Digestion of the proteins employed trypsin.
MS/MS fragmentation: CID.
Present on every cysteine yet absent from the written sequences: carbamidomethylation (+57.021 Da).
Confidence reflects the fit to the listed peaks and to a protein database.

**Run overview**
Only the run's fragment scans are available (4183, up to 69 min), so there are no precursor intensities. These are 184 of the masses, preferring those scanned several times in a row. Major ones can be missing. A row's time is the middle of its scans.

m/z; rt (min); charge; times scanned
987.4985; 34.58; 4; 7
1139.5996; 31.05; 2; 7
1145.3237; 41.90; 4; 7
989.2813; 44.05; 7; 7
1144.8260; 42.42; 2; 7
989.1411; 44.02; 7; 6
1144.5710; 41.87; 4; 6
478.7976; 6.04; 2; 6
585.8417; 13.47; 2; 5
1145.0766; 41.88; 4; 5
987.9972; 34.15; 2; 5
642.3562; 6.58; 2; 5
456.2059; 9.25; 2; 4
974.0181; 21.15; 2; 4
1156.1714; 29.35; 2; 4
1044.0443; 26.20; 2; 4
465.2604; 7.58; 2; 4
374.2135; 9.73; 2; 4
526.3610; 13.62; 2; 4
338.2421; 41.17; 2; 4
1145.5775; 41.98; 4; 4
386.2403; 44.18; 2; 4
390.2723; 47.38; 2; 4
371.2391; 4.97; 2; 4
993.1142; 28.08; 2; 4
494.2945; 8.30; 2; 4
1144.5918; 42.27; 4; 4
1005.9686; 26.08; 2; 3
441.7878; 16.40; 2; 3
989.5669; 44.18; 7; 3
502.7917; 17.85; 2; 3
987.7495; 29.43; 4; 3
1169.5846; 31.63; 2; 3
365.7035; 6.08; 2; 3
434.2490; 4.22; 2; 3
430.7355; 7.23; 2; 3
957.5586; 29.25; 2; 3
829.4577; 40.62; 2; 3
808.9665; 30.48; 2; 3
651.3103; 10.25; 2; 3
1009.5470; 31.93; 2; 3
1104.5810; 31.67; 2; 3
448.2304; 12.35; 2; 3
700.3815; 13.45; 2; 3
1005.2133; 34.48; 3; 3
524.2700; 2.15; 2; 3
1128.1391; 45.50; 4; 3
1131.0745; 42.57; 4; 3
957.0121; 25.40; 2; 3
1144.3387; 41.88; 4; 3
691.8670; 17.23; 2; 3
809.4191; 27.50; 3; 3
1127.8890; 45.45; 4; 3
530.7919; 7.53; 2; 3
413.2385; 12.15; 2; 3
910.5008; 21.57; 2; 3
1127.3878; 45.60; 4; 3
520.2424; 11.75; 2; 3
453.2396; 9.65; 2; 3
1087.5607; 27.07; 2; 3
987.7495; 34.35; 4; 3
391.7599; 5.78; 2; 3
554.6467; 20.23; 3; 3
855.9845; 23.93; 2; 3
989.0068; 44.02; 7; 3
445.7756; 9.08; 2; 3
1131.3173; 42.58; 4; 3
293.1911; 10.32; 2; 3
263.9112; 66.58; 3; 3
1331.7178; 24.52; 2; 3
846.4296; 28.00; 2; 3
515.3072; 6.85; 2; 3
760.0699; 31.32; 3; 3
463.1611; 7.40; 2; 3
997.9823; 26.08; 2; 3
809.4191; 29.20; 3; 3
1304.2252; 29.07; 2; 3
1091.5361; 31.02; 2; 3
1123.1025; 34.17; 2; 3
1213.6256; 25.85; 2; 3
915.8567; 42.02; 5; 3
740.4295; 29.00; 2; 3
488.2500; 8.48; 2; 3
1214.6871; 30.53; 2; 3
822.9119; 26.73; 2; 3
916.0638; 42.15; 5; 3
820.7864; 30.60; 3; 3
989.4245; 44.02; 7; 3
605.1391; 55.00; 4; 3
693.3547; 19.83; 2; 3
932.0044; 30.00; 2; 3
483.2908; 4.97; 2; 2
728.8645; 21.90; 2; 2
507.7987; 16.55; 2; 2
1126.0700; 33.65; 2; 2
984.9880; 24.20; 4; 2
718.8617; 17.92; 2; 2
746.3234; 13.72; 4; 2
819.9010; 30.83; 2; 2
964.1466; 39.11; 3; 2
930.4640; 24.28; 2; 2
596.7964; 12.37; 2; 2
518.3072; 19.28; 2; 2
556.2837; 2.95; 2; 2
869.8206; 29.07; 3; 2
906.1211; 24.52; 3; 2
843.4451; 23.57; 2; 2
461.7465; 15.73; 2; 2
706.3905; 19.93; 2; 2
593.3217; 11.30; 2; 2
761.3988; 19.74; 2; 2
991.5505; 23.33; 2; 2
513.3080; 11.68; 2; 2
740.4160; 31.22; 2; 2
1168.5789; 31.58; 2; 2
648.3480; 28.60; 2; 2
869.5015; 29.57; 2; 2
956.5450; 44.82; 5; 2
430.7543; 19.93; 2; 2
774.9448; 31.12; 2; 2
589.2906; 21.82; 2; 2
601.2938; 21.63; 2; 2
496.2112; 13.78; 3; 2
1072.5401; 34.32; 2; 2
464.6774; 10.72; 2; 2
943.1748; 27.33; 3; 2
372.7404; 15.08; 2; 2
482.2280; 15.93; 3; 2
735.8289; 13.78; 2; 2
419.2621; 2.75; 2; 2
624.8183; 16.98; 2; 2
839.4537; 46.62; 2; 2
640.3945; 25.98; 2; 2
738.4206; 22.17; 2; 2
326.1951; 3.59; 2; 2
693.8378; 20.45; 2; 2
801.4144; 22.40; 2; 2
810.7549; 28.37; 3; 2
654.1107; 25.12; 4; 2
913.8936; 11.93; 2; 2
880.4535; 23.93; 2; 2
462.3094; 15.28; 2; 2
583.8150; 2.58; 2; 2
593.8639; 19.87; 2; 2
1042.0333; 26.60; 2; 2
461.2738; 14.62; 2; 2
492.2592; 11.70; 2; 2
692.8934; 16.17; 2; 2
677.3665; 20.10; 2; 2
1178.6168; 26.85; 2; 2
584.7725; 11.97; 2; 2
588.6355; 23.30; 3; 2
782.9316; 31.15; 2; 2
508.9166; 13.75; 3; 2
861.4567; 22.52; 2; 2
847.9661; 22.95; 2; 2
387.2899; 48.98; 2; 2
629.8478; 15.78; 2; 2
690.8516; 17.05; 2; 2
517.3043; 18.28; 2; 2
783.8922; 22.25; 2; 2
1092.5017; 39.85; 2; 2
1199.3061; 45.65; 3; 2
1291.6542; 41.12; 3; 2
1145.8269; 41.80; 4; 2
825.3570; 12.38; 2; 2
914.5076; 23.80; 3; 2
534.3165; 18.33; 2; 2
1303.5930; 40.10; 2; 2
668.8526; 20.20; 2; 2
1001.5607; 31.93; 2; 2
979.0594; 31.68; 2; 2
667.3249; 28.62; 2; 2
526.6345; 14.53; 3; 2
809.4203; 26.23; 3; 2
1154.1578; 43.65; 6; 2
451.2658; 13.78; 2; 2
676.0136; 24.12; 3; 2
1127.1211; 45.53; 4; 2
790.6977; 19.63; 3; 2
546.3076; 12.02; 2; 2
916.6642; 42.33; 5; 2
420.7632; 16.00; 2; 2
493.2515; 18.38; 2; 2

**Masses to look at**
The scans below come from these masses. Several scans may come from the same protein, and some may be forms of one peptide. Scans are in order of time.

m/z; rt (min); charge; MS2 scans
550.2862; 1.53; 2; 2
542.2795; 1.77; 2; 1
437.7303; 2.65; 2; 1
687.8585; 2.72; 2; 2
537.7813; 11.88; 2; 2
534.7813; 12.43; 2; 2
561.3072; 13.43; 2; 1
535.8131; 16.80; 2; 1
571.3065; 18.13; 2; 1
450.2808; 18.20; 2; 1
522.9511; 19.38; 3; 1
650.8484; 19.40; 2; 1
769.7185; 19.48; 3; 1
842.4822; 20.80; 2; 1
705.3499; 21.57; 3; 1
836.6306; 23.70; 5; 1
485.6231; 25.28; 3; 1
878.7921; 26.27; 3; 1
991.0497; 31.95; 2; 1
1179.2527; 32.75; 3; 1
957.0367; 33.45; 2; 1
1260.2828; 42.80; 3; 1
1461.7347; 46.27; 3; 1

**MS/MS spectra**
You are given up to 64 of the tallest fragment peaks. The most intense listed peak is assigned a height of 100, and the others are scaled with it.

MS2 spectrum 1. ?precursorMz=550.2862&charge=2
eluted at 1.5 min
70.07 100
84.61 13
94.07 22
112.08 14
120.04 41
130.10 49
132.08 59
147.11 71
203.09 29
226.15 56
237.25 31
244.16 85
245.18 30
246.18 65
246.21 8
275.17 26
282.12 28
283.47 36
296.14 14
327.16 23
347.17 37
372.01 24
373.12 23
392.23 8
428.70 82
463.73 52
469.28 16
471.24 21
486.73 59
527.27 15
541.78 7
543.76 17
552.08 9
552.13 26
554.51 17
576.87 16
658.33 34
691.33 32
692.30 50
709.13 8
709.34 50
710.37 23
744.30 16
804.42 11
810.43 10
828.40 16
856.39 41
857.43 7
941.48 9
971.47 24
Sequence: SAHRQEFPK, 98%
Fragment assignments:
P immonium	70.07
y2	244.16
b7 2+	428.70
y1	147.11
y2-H2O	226.15
b6-NH3	692.30
b6	709.34
b7	856.39
b6-H2O	691.33
y7 2+	471.24
a7	828.40
R-NH3 immonium	112.08
b3	296.14
y6	804.42
y7	941.48
p-NH3 2+	541.78

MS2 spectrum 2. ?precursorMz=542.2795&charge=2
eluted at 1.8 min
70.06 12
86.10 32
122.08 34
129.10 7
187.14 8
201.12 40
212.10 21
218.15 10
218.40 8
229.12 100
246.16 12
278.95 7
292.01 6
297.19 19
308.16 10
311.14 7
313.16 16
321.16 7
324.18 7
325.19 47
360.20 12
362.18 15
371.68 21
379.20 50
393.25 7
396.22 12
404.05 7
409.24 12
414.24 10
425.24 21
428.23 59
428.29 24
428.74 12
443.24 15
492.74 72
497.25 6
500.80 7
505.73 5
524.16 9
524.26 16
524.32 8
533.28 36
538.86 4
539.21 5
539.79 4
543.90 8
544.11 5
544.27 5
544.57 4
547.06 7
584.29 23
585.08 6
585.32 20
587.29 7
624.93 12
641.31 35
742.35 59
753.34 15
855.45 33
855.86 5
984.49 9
Sequence: VELTGSHNAR, 99%
Fragment assignments:
b2	229.12
y9 2+	492.74
y8 2+	428.23
y7	742.35
a2	201.12
p-H2O 2+	533.28
y6	641.31
y8	855.45
L/I immonium	86.10
y5	584.29
y7 2+	371.68
b4-H2O	425.24
b4	443.24
y3	360.20
y9	984.49
y6 2+	321.16
y4	497.25

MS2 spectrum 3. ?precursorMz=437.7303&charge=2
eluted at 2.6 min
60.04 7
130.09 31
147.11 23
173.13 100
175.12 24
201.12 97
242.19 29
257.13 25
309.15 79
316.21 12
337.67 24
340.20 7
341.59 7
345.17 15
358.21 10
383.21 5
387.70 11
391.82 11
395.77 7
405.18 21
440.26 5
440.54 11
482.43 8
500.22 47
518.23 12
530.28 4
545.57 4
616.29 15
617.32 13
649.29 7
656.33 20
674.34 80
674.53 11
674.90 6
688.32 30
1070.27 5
Sequence: TVGSFAHR, 90%
Fragment assignments:
a2	173.13
b2	201.12
y6	674.34
y4-NH3 2+	257.13
y6 2+	337.67
y1	175.12
y6-H2O	656.33
b4	345.17
y5	617.32
S immonium	60.04
y4	530.28

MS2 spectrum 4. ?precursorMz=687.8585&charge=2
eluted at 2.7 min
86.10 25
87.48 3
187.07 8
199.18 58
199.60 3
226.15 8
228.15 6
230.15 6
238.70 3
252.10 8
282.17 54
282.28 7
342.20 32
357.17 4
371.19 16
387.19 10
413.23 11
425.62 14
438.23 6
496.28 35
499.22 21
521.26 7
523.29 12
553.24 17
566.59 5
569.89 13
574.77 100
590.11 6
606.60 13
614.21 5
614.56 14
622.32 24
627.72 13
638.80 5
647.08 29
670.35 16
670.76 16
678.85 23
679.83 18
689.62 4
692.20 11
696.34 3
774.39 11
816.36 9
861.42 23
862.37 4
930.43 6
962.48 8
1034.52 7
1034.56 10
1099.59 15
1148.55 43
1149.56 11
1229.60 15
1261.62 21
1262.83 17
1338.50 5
Sequence: IIDATSSGPKEEK, 99%
Fragment assignments:
y11 2+	574.77
a2	199.18
y11	1148.55
b5-H2O	496.28
b3	342.20
L/I immonium	86.10
y12-H2O 2+	622.32
p-H2O 2+	678.85
y8	861.42
y12	1261.62
b7-H2O	670.35
y7	774.39
y9	962.48

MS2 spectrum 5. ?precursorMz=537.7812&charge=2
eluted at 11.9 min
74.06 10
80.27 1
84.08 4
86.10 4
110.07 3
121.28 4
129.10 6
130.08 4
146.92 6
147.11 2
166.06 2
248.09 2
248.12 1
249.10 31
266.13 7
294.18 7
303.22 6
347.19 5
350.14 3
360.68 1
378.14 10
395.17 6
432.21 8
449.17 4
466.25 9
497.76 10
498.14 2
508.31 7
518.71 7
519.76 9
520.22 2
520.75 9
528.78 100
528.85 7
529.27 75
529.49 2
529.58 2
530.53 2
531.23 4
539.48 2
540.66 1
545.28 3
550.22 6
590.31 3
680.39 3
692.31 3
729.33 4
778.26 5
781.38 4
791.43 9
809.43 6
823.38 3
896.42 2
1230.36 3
Sequence: QHEATLTFK, 98%
Fragment assignments:
p-H2O 2+	528.78
p-NH3 2+	529.27
b2-NH3	249.10
T immonium	74.06
b3-NH3	378.14
y7-H2O	791.43
y2	294.18
b2	266.13
y4	508.31
b3	395.17
y1-H2O	129.10
y7	809.43
b5-NH3	550.22
b4-NH3	449.17
y1-NH3	130.08
L/I immonium	86.10
b7	781.38
K-NH3 immonium	84.08
y6	680.39
H immonium	110.07
y1	147.11

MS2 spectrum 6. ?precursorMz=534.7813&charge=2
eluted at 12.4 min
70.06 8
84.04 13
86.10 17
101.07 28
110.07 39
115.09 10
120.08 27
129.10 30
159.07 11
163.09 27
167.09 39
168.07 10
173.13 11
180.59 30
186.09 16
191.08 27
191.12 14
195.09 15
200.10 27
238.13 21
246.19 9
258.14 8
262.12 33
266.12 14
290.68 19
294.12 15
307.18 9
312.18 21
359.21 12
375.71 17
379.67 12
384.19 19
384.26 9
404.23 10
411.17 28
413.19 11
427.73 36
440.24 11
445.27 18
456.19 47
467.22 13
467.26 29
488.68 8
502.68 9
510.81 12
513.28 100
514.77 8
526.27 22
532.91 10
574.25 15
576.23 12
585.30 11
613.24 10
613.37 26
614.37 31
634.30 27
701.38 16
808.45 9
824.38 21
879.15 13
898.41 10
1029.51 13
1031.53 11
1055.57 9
Sequence: (carb)-FAGHPAAQVK, 85%
Fragment assignments:
b4	456.19
H immonium	110.07
b2	262.12
y1-H2O	129.10
Q immonium	101.07
b1	191.08
F immonium	120.08
a1	163.09
y6	613.37
p-NH3 2+	526.27
y4	445.27
y7 2+	375.71
Q-NH3 immonium	84.04
y8 2+	404.23
P immonium	70.06

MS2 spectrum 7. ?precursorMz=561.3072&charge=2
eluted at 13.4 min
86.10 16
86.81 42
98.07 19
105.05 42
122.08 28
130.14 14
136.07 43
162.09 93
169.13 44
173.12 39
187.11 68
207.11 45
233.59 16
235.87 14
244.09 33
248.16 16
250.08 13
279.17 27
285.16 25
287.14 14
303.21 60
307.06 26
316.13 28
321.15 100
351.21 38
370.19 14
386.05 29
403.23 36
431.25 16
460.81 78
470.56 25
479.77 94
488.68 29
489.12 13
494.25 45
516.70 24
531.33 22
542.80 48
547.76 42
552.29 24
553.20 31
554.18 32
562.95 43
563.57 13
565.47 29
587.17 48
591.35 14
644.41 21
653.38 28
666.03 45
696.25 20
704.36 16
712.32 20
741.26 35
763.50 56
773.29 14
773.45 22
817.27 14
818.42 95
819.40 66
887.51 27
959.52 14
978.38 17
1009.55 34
Sequence: YANELLDRK, 90%
Fragment assignments:
a3	321.15
y8 2+	479.77
b7	819.40
y2	303.21
a2	207.11
Y immonium	136.07
y7	887.51
p-H2O 2+	552.29
y4	531.33
y6	773.45
y5	644.41
b6	704.36
L/I immonium	86.10

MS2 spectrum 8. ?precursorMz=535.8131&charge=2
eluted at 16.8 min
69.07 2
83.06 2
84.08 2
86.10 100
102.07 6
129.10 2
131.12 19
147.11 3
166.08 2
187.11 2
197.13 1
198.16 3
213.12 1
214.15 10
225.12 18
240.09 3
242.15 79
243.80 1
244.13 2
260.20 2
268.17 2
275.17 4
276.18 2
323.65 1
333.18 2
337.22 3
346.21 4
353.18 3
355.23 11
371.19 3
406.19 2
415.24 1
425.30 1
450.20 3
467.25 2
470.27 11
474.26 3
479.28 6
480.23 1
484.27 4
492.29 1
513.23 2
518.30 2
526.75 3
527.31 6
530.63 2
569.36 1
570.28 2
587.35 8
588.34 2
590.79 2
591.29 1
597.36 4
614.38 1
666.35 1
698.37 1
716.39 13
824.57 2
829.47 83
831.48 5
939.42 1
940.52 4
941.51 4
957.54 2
Sequence: IQLEIQAGAK, 99%
Fragment assignments:
L/I immonium	86.10
y8	829.47
b2	242.15
b2-NH3	225.12
y7	716.39
y9-H2O 2+	470.27
b3	355.23
a2	214.15
y6	587.35
y9 2+	479.28
p-NH3 2+	527.31
y4	346.21
b5	597.36
b4	484.27
y3	275.17
y9-NH3	940.52
int. QLE-H2O	353.18
y5	474.26
b3-H2O	337.22
y1	147.11
int. QLE	371.19
y9	957.54
y1-H2O	129.10
b4-NH3	467.25
y8 2+	415.24
y7-H2O	698.37

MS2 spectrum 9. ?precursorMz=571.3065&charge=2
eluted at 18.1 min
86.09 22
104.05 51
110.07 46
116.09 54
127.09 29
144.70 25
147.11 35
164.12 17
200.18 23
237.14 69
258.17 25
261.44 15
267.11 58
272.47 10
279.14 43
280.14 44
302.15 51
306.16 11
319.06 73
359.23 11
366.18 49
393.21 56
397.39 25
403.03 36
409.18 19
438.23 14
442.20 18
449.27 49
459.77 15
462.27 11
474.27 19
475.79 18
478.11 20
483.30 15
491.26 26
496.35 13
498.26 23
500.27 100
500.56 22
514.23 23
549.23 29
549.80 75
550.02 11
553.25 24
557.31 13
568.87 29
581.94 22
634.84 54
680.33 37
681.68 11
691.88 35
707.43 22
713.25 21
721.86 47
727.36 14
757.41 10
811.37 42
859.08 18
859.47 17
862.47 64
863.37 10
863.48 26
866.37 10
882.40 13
Sequence: (carb)-VHETAVMALK, 70%
Fragment assignments:
y9 2+	500.27
y8	862.47
int. AVM	302.15
M immonium	104.05
H immonium	110.07
b2	280.14
b7	811.37
b6	680.33
y1	147.11
y9-H2O 2+	491.26
b9 2+	498.26
L/I immonium	86.09
b3	409.18
b8	882.40
y4	462.27

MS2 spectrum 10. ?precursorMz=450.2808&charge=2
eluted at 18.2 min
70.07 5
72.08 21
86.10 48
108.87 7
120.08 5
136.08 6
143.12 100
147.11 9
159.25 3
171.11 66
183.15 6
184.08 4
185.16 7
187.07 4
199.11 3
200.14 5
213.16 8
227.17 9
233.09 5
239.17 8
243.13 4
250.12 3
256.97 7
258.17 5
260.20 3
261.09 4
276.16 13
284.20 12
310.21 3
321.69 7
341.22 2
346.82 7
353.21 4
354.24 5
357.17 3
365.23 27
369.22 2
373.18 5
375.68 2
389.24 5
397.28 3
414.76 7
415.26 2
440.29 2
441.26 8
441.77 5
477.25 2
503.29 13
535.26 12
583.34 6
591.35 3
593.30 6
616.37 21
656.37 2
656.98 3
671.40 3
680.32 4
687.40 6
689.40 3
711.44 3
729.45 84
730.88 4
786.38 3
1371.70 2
Sequence: AVILNLEK, 99%
Fragment assignments:
a2	143.12
y6	729.45
b2	171.11
L/I immonium	86.10
y6 2+	365.23
y5	616.37
V immonium	72.08
y4	503.29
y2	276.16
b3	284.20
y1	147.11
int. IL	227.17
int. VI	213.16
int. VI-CO	185.16
y7 2+	414.76
p-NH3 2+	441.77
y3	389.24
int. LE	243.13
int. NLE	357.17
b4	397.28
y6-H2O	711.44
int. ILN	341.22
int. VILN	440.29

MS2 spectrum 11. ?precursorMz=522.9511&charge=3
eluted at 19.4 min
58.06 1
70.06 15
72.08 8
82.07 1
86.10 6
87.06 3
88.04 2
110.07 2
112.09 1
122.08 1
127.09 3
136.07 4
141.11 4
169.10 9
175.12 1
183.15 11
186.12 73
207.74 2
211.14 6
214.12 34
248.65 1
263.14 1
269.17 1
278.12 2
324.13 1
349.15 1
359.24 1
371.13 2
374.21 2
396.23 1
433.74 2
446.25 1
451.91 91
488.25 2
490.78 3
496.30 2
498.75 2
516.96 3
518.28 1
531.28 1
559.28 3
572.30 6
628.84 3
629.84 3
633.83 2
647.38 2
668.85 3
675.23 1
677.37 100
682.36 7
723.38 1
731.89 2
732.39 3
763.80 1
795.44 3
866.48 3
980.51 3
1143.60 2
Sequence: NVPLYNAIGEHALR, 99%
Fragment assignments:
y12 2+	677.37
y12 3+	451.91
a2	186.12
b2	214.12
P immonium	70.06
int. PL-CO	183.15
V immonium	72.08
y6	682.36
int. PL	211.14
y10 2+	572.30
L/I immonium	86.10
Y immonium	136.07
int. PLYNA	559.28
y7	795.44
y11 2+	628.84
y12-NH3 2+	668.85
a1	87.06
y8	866.48
y9	980.51
y10	1143.60
y4	496.30
int. PLYN	488.25
int. PLY	374.21
int. YN	278.12
H immonium	110.07
y8 2+	433.74
y4 2+	248.65
y3	359.24
int. GEH	324.13
y1	175.12
int. YNA	349.15
R-NH3 immonium	112.09

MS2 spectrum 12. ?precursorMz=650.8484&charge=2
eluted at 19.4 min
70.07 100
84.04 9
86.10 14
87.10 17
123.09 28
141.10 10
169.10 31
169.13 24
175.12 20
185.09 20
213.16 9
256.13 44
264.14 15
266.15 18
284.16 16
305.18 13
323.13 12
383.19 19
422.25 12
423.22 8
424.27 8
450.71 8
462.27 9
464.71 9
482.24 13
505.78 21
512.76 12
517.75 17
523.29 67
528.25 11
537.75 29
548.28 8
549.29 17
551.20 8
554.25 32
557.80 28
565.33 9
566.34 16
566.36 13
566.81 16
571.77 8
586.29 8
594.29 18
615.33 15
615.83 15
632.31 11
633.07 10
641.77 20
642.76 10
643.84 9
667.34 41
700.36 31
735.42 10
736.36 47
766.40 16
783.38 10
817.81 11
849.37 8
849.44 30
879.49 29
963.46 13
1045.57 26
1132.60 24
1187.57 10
Sequence: APSPVLSTPEFR, 99%
Fragment assignments:
P immonium	70.07
y9 2+	523.29
y6	736.36
b3	256.13
b2	169.10
y7	849.44
y10-H2O 2+	557.80
y9	1045.57
y10	1132.60
int. PS	185.09
y1	175.12
y10 2+	566.81
y11 2+ 13C	615.83
y11 2+	615.33
L/I immonium	86.10
y5-NH3	632.31
a2	141.10
E-H2O immonium	84.04
int. VL	213.16
b6	565.33
y4	548.28

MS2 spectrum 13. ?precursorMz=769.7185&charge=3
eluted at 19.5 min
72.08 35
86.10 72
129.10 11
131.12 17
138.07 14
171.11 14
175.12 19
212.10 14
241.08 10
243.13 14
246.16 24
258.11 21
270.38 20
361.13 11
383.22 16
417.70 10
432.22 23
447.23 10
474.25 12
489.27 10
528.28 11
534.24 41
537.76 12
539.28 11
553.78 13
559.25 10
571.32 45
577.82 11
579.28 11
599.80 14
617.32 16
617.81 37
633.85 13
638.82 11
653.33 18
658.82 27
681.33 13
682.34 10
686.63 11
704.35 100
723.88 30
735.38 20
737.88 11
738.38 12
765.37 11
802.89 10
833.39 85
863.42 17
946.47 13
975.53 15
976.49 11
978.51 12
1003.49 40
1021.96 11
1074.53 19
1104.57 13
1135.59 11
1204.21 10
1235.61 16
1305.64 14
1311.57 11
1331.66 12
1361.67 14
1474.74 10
Sequence: KTQNVYELQEAGIEGICQAR, 99%
Fragment assignments:
y6	704.35
y7	833.39
L/I immonium	86.10
b5	571.32
y4	534.24
y9	1003.49
V immonium	72.08
y2	246.16
b7 2+	432.22
int. QE	258.11
y1	175.12
y10	1074.53
b7	863.42
b10 2+	617.32
int. GI	171.11
b12	1361.67
int. EL	243.13
y8	946.47
b9	1104.57
b12 2+	681.33
y10 2+	537.76
y12	1331.66
b13 2+ 13C	738.38
b13 2+	737.88
b13	1474.74

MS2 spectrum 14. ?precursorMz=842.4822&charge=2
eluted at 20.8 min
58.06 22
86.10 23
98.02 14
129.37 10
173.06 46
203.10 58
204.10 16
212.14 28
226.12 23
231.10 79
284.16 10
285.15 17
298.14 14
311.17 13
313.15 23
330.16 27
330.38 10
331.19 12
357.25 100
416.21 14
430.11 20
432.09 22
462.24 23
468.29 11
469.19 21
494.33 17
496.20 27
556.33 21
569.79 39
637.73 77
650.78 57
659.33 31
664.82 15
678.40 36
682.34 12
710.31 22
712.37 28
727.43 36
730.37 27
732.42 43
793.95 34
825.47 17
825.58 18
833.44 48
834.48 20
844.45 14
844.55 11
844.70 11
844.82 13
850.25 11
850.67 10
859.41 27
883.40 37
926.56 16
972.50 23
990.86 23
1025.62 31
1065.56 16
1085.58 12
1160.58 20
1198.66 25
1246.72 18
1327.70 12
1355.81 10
Sequence: TEVSNKAELLLEPLK, 99%
Fragment assignments:
y3	357.25
b2	231.10
a2	203.10
y13 2+	727.43
b6	659.33
y9	1025.62
b7-H2O	712.37
b3	330.16
b7	730.37
b8	859.41
b11	1198.66
L/I immonium	86.10
b9	972.50
b12	1327.70
b10	1085.58

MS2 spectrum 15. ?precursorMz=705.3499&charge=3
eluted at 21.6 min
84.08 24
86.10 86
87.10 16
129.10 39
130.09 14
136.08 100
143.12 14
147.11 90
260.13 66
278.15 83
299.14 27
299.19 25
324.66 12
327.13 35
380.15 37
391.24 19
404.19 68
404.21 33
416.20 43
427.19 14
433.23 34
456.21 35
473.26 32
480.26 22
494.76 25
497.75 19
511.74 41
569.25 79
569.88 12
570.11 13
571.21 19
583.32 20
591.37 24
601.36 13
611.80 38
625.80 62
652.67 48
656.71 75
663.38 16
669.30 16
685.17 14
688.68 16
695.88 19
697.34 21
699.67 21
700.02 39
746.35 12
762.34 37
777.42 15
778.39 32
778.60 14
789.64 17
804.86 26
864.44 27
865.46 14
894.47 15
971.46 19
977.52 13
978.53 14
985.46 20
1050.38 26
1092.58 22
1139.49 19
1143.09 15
Sequence: YYKEHMGLDISDATVIMK, 99%
Fragment assignments:
Y immonium	136.08
y1	147.11
L/I immonium	86.10
y2	278.15
b9 2+	569.25
b10 2+	625.80
b8 2+	511.74
y1-H2O	129.10
b13 2+	762.34
b2	327.13
a2	299.14
y8	864.44
K-NH3 immonium	84.08
y9-H2O 2+	480.26
y10	1092.58
p-NH3 3+	699.67
y3	391.24
b11 2+	669.30
y7	777.42
y16 2+	894.47
y1-NH3	130.09
y9 13C	978.53
y9	977.52

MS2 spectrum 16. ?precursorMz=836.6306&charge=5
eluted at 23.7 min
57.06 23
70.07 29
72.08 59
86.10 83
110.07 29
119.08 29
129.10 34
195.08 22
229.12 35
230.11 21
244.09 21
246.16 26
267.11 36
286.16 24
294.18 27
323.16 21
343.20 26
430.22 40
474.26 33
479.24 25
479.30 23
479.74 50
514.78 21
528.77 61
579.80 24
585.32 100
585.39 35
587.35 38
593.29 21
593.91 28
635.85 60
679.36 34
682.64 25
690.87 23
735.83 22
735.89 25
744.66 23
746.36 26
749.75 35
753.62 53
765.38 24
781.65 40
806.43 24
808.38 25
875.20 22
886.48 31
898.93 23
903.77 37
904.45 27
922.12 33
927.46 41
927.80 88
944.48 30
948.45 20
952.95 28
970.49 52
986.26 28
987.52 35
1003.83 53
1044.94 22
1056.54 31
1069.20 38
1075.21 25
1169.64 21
Sequence: IKYTHNEAVITQAEVEEVHQFTPFHEITGGNAIVEAR with an M+1 precursor, 85%
Fragment assignments:
b10 2+	585.32
y25 3+ 13C	927.80
L/I immonium	86.10
b9 2+	528.77
b11 2+	635.85
V immonium	72.08
y27 3+	1003.83
y10-NH3	970.49
b8 2+ 13C	479.74
y25 3+	927.46
y5	587.35
y24 3+	903.77
int. HE	267.11
y10	987.52
y4	474.26
b9	1056.54
y9	886.48
P immonium	70.07
H immonium	110.07
y5 2+	294.18
int. ITQ	343.20
y2	246.16
b8 2+	479.24
b12-H2O 2+	690.87
int. NE	244.09
int. TQ	230.11
b10	1169.64

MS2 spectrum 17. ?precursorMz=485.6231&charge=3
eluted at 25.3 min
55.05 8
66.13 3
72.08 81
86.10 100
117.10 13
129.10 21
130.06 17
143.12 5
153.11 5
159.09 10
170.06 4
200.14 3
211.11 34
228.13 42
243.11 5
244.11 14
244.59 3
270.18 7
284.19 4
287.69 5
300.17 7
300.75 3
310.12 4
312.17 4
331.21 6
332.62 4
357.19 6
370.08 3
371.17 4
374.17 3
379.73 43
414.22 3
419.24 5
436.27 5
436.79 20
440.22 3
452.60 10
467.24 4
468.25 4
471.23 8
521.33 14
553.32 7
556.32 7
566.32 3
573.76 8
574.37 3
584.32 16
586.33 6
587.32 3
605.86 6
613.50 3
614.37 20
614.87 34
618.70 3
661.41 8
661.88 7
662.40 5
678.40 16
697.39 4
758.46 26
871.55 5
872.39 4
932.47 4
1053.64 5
Sequence: VQWGIIPSWIKK, 99%
Fragment assignments:
L/I immonium	86.10
V immonium	72.08
y6 2+	379.73
b2	228.13
b2-NH3	211.11
y6	758.46
y1-H2O	129.10
y10 2+	614.37
y11 2+	678.40
b5	584.32
y9 2+	521.33
W immonium	159.09
y11 3+	452.60
b4	471.23
y5	661.41
int. WI	300.17
a5	556.32
int. WGI	357.19
y5 2+	331.21
y10-NH3 2+	605.86
y4 2+	287.69
y7	871.55
y7 2+	436.27
int. GII	284.19
int. PSW	371.17
b6	697.39
b3	414.22
y4	574.37
a2	200.14

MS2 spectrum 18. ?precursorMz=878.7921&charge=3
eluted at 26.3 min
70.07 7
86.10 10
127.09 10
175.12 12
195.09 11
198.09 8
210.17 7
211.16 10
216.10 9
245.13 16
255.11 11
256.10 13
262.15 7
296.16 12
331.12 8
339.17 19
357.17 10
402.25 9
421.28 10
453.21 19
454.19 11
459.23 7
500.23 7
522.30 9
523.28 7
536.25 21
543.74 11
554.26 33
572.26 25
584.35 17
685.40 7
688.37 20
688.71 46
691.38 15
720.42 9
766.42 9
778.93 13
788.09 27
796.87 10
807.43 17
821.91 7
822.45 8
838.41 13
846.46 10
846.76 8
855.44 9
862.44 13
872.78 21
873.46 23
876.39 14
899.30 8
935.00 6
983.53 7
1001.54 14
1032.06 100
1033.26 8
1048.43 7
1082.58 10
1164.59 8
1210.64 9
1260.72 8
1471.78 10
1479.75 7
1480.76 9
Sequence: NTGPTTPPLIYPFAPHPEELSLSR, 90%
Fragment assignments:
y18 2+	1032.06
b6-H2O	554.26
y21 3+	788.09
b6	572.26
p-H2O 3+	872.78
b5-H2O	453.21
int. PPLIY	584.35
a3	245.13
b9-NH3	862.44
y1	175.12
b5-NH3	454.19
b3-H2O	255.11
y19 2+	1082.58
int. PPLI	421.28
L/I immonium	86.10
int. TGPT	357.17
b2	216.10
y13 13C	1480.76
y10	1164.59
b2-H2O	198.09
y13	1479.75
y14 2+	821.91
P immonium	70.07
y17 2+	983.53
y2	262.15
y16 2+	935.00

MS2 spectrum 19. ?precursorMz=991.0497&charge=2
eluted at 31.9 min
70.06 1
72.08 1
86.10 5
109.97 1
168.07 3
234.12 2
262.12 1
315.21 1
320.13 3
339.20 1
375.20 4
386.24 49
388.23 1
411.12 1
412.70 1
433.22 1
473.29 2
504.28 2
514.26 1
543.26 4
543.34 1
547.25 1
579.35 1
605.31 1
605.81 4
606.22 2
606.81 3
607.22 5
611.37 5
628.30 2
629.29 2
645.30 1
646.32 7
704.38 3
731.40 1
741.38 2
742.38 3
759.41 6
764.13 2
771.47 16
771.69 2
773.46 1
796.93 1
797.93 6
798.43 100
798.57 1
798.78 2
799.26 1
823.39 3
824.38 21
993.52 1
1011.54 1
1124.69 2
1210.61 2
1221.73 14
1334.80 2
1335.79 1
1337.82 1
Sequence: NFLGDVIPPGITIVAQAVR with an M+1 precursor, 60%
Fragment assignments:
y12	1221.73
b6	646.32
b7	759.41
y12 2+	611.37
L/I immonium	86.10
b3	375.20
b7-NH3	742.38
y13	1334.80
b6-NH3	629.29
y11	1124.69
y4	473.29
a2	234.12
b6-H2O	628.30
b7-H2O	741.38
P immonium	70.06
b5	547.25
b2	262.12
V immonium	72.08
a7	731.40
b10-NH3	993.52

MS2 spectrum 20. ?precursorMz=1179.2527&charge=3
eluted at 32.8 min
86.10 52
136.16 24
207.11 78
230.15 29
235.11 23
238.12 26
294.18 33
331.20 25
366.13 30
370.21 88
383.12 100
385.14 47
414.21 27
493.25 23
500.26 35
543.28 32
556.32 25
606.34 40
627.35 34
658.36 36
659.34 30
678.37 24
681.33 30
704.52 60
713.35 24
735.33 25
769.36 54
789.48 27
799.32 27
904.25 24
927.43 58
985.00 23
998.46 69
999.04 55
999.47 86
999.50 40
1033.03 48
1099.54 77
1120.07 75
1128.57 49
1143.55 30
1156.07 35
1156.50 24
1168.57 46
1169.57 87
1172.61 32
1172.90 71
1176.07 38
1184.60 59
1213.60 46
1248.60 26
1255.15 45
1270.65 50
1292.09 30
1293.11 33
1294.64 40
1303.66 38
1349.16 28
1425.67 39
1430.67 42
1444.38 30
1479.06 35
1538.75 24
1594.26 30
Sequence: AYLTNLYLSADSEKVQ(deam)EAIQEGIASATMFDGAK, 80%
Fragment assignments:
y10 13C	999.47
a2	207.11
b20 2+	1120.07
y10	998.46
b21 2+	1184.60
y9	927.43
y7	769.36
L/I immonium	86.10
y12	1168.57
y27 2+	1430.67
b12-H2O	1294.64
b18 2+	999.50
y14	1425.67
b21-NH3 2+	1176.07
b6-H2O	658.36
y22 2+	1156.07
b6-NH3	659.34
y26 2+	1349.16
y14 2+	713.35
y15	1538.75
b2	235.11

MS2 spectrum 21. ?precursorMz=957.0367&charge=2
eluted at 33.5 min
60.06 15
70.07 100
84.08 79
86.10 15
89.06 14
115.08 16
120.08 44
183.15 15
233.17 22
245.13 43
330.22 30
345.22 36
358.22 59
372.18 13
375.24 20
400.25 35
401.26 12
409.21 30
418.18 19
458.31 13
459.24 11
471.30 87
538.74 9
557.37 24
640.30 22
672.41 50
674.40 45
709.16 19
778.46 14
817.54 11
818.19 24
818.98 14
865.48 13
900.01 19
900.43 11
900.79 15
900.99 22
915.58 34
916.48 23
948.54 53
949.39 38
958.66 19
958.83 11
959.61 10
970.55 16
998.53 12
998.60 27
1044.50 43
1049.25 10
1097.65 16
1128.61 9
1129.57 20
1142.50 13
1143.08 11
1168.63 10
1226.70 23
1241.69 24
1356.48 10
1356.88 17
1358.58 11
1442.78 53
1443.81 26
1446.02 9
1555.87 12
Sequence: LPFLSEEVNVIDVLGLR, 75%
Fragment assignments:
P immonium	70.07
b4	471.30
b3	358.22
p-NH3 2+	948.54
y13	1442.78
y6	672.41
F immonium	120.08
int. PF	245.13
y3	345.22
a3	330.22
y9	998.60
y5	557.37
b11	1241.69
y11	1226.70
y10	1097.65
L/I immonium	86.10
a2	183.15
y4	458.31
y14	1555.87
b10	1128.61

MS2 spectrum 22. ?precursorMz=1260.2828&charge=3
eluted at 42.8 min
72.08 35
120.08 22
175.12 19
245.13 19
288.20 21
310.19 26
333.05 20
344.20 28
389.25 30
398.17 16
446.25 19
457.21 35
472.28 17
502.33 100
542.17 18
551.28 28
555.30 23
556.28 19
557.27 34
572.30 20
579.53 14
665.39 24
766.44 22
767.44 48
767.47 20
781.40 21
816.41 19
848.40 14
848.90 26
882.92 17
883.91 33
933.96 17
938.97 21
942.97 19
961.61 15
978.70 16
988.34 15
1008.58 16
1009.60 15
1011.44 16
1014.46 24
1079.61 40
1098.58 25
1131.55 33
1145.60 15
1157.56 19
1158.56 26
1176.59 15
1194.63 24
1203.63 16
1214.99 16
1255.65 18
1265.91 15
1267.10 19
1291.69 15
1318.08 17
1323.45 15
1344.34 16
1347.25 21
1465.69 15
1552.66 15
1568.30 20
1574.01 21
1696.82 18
Sequence: MIVTEEITDVADFMVSLLGTDCSGDAELTYLTLR, 90%
Fragment assignments:
y4	502.33
y9	1079.61
V immonium	72.08
b10	1131.55
y3	389.25
b3	344.20
y15-H2O 2+	848.90
y5	665.39
b9-H2O	1014.46
y10	1194.63
y6	766.44
F immonium	120.08
y2	288.20
b2	245.13
y17 2+	942.97
b7	816.41
y1	175.12
b5-H2O	556.28
y17-H2O 2+	933.96
y8	1008.58

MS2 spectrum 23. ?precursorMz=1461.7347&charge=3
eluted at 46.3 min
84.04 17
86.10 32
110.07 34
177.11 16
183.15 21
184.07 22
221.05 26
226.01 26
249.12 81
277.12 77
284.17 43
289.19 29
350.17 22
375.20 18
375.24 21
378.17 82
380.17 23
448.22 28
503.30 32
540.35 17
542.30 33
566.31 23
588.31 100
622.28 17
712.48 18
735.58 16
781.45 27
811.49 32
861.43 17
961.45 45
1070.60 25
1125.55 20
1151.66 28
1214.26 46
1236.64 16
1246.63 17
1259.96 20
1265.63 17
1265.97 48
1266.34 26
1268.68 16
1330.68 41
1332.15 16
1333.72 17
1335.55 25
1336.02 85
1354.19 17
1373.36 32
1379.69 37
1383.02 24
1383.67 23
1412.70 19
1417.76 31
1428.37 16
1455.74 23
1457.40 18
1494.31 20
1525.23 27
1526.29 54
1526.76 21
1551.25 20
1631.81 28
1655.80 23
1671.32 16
Sequence: TFEPLPFLQFINLGCNLLTELSFGTFQAWHGMQ(deam)FLHK, 75%
Fragment assignments:
b5	588.31
b3	378.17
b2	249.12
y2	284.17
H immonium	110.07
L/I immonium	86.10
int. TFQA	448.22
y13	1631.81
y28 2+	1655.80
p-H2O 3+	1455.74
y11	1383.67
a3	350.17
int. FIN	375.20
y21 2+	1246.63
E-H2O immonium	84.04
b11	1333.72
y7	861.43

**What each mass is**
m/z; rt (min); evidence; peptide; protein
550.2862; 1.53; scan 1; SAHRQEFPK; -
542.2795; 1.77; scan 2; VELTGSHNAR; -
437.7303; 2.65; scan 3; TVGSFAHR; -
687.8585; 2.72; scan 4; IIDATSSGPKEEK; -
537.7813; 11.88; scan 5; QHEATLTFK; -
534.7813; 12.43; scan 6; (carb)-FAGHPAAQVK; -
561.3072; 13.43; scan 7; YANELLDRK; -
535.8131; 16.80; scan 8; IQLEIQAGAK; -
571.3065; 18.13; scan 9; (carb)-VHETAVMALK (uncertain); -
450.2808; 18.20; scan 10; AVILNLEK; -
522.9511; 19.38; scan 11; NVPLYNAIGEHALR; -
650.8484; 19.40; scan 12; APSPVLSTPEFR; -
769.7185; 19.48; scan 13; KTQNVYELQEAGIEGICQAR; -
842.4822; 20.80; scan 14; TEVSNKAELLLEPLK; -
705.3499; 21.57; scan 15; YYKEHMGLDISDATVIMK; -
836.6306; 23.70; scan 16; IKYTHNEAVITQAEVEEVHQFTPFHEITGGNAIVEAR with an M+1 precursor; -
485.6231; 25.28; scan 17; VQWGIIPSWIKK; -
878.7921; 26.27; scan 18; NTGPTTPPLIYPFAPHPEELSLSR; -
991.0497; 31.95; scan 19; NFLGDVIPPGITIVAQAVR with an M+1 precursor (uncertain); -
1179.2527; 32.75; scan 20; AYLTNLYLSADSEKVQ(deam)EAIQEGIASATMFDGAK (uncertain); NT5C1B, if the peptide is right
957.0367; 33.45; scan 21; LPFLSEEVNVIDVLGLR (uncertain); -
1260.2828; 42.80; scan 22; MIVTEEITDVADFMVSLLGTDCSGDAELTYLTLR; -
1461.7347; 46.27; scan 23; TFEPLPFLQFINLGCNLLTELSFGTFQAWHGMQ(deam)FLHK (uncertain); LRRC37A/B like protein 1 C-terminal domain-containing protein (A0A9L0T5T2), if the peptide is right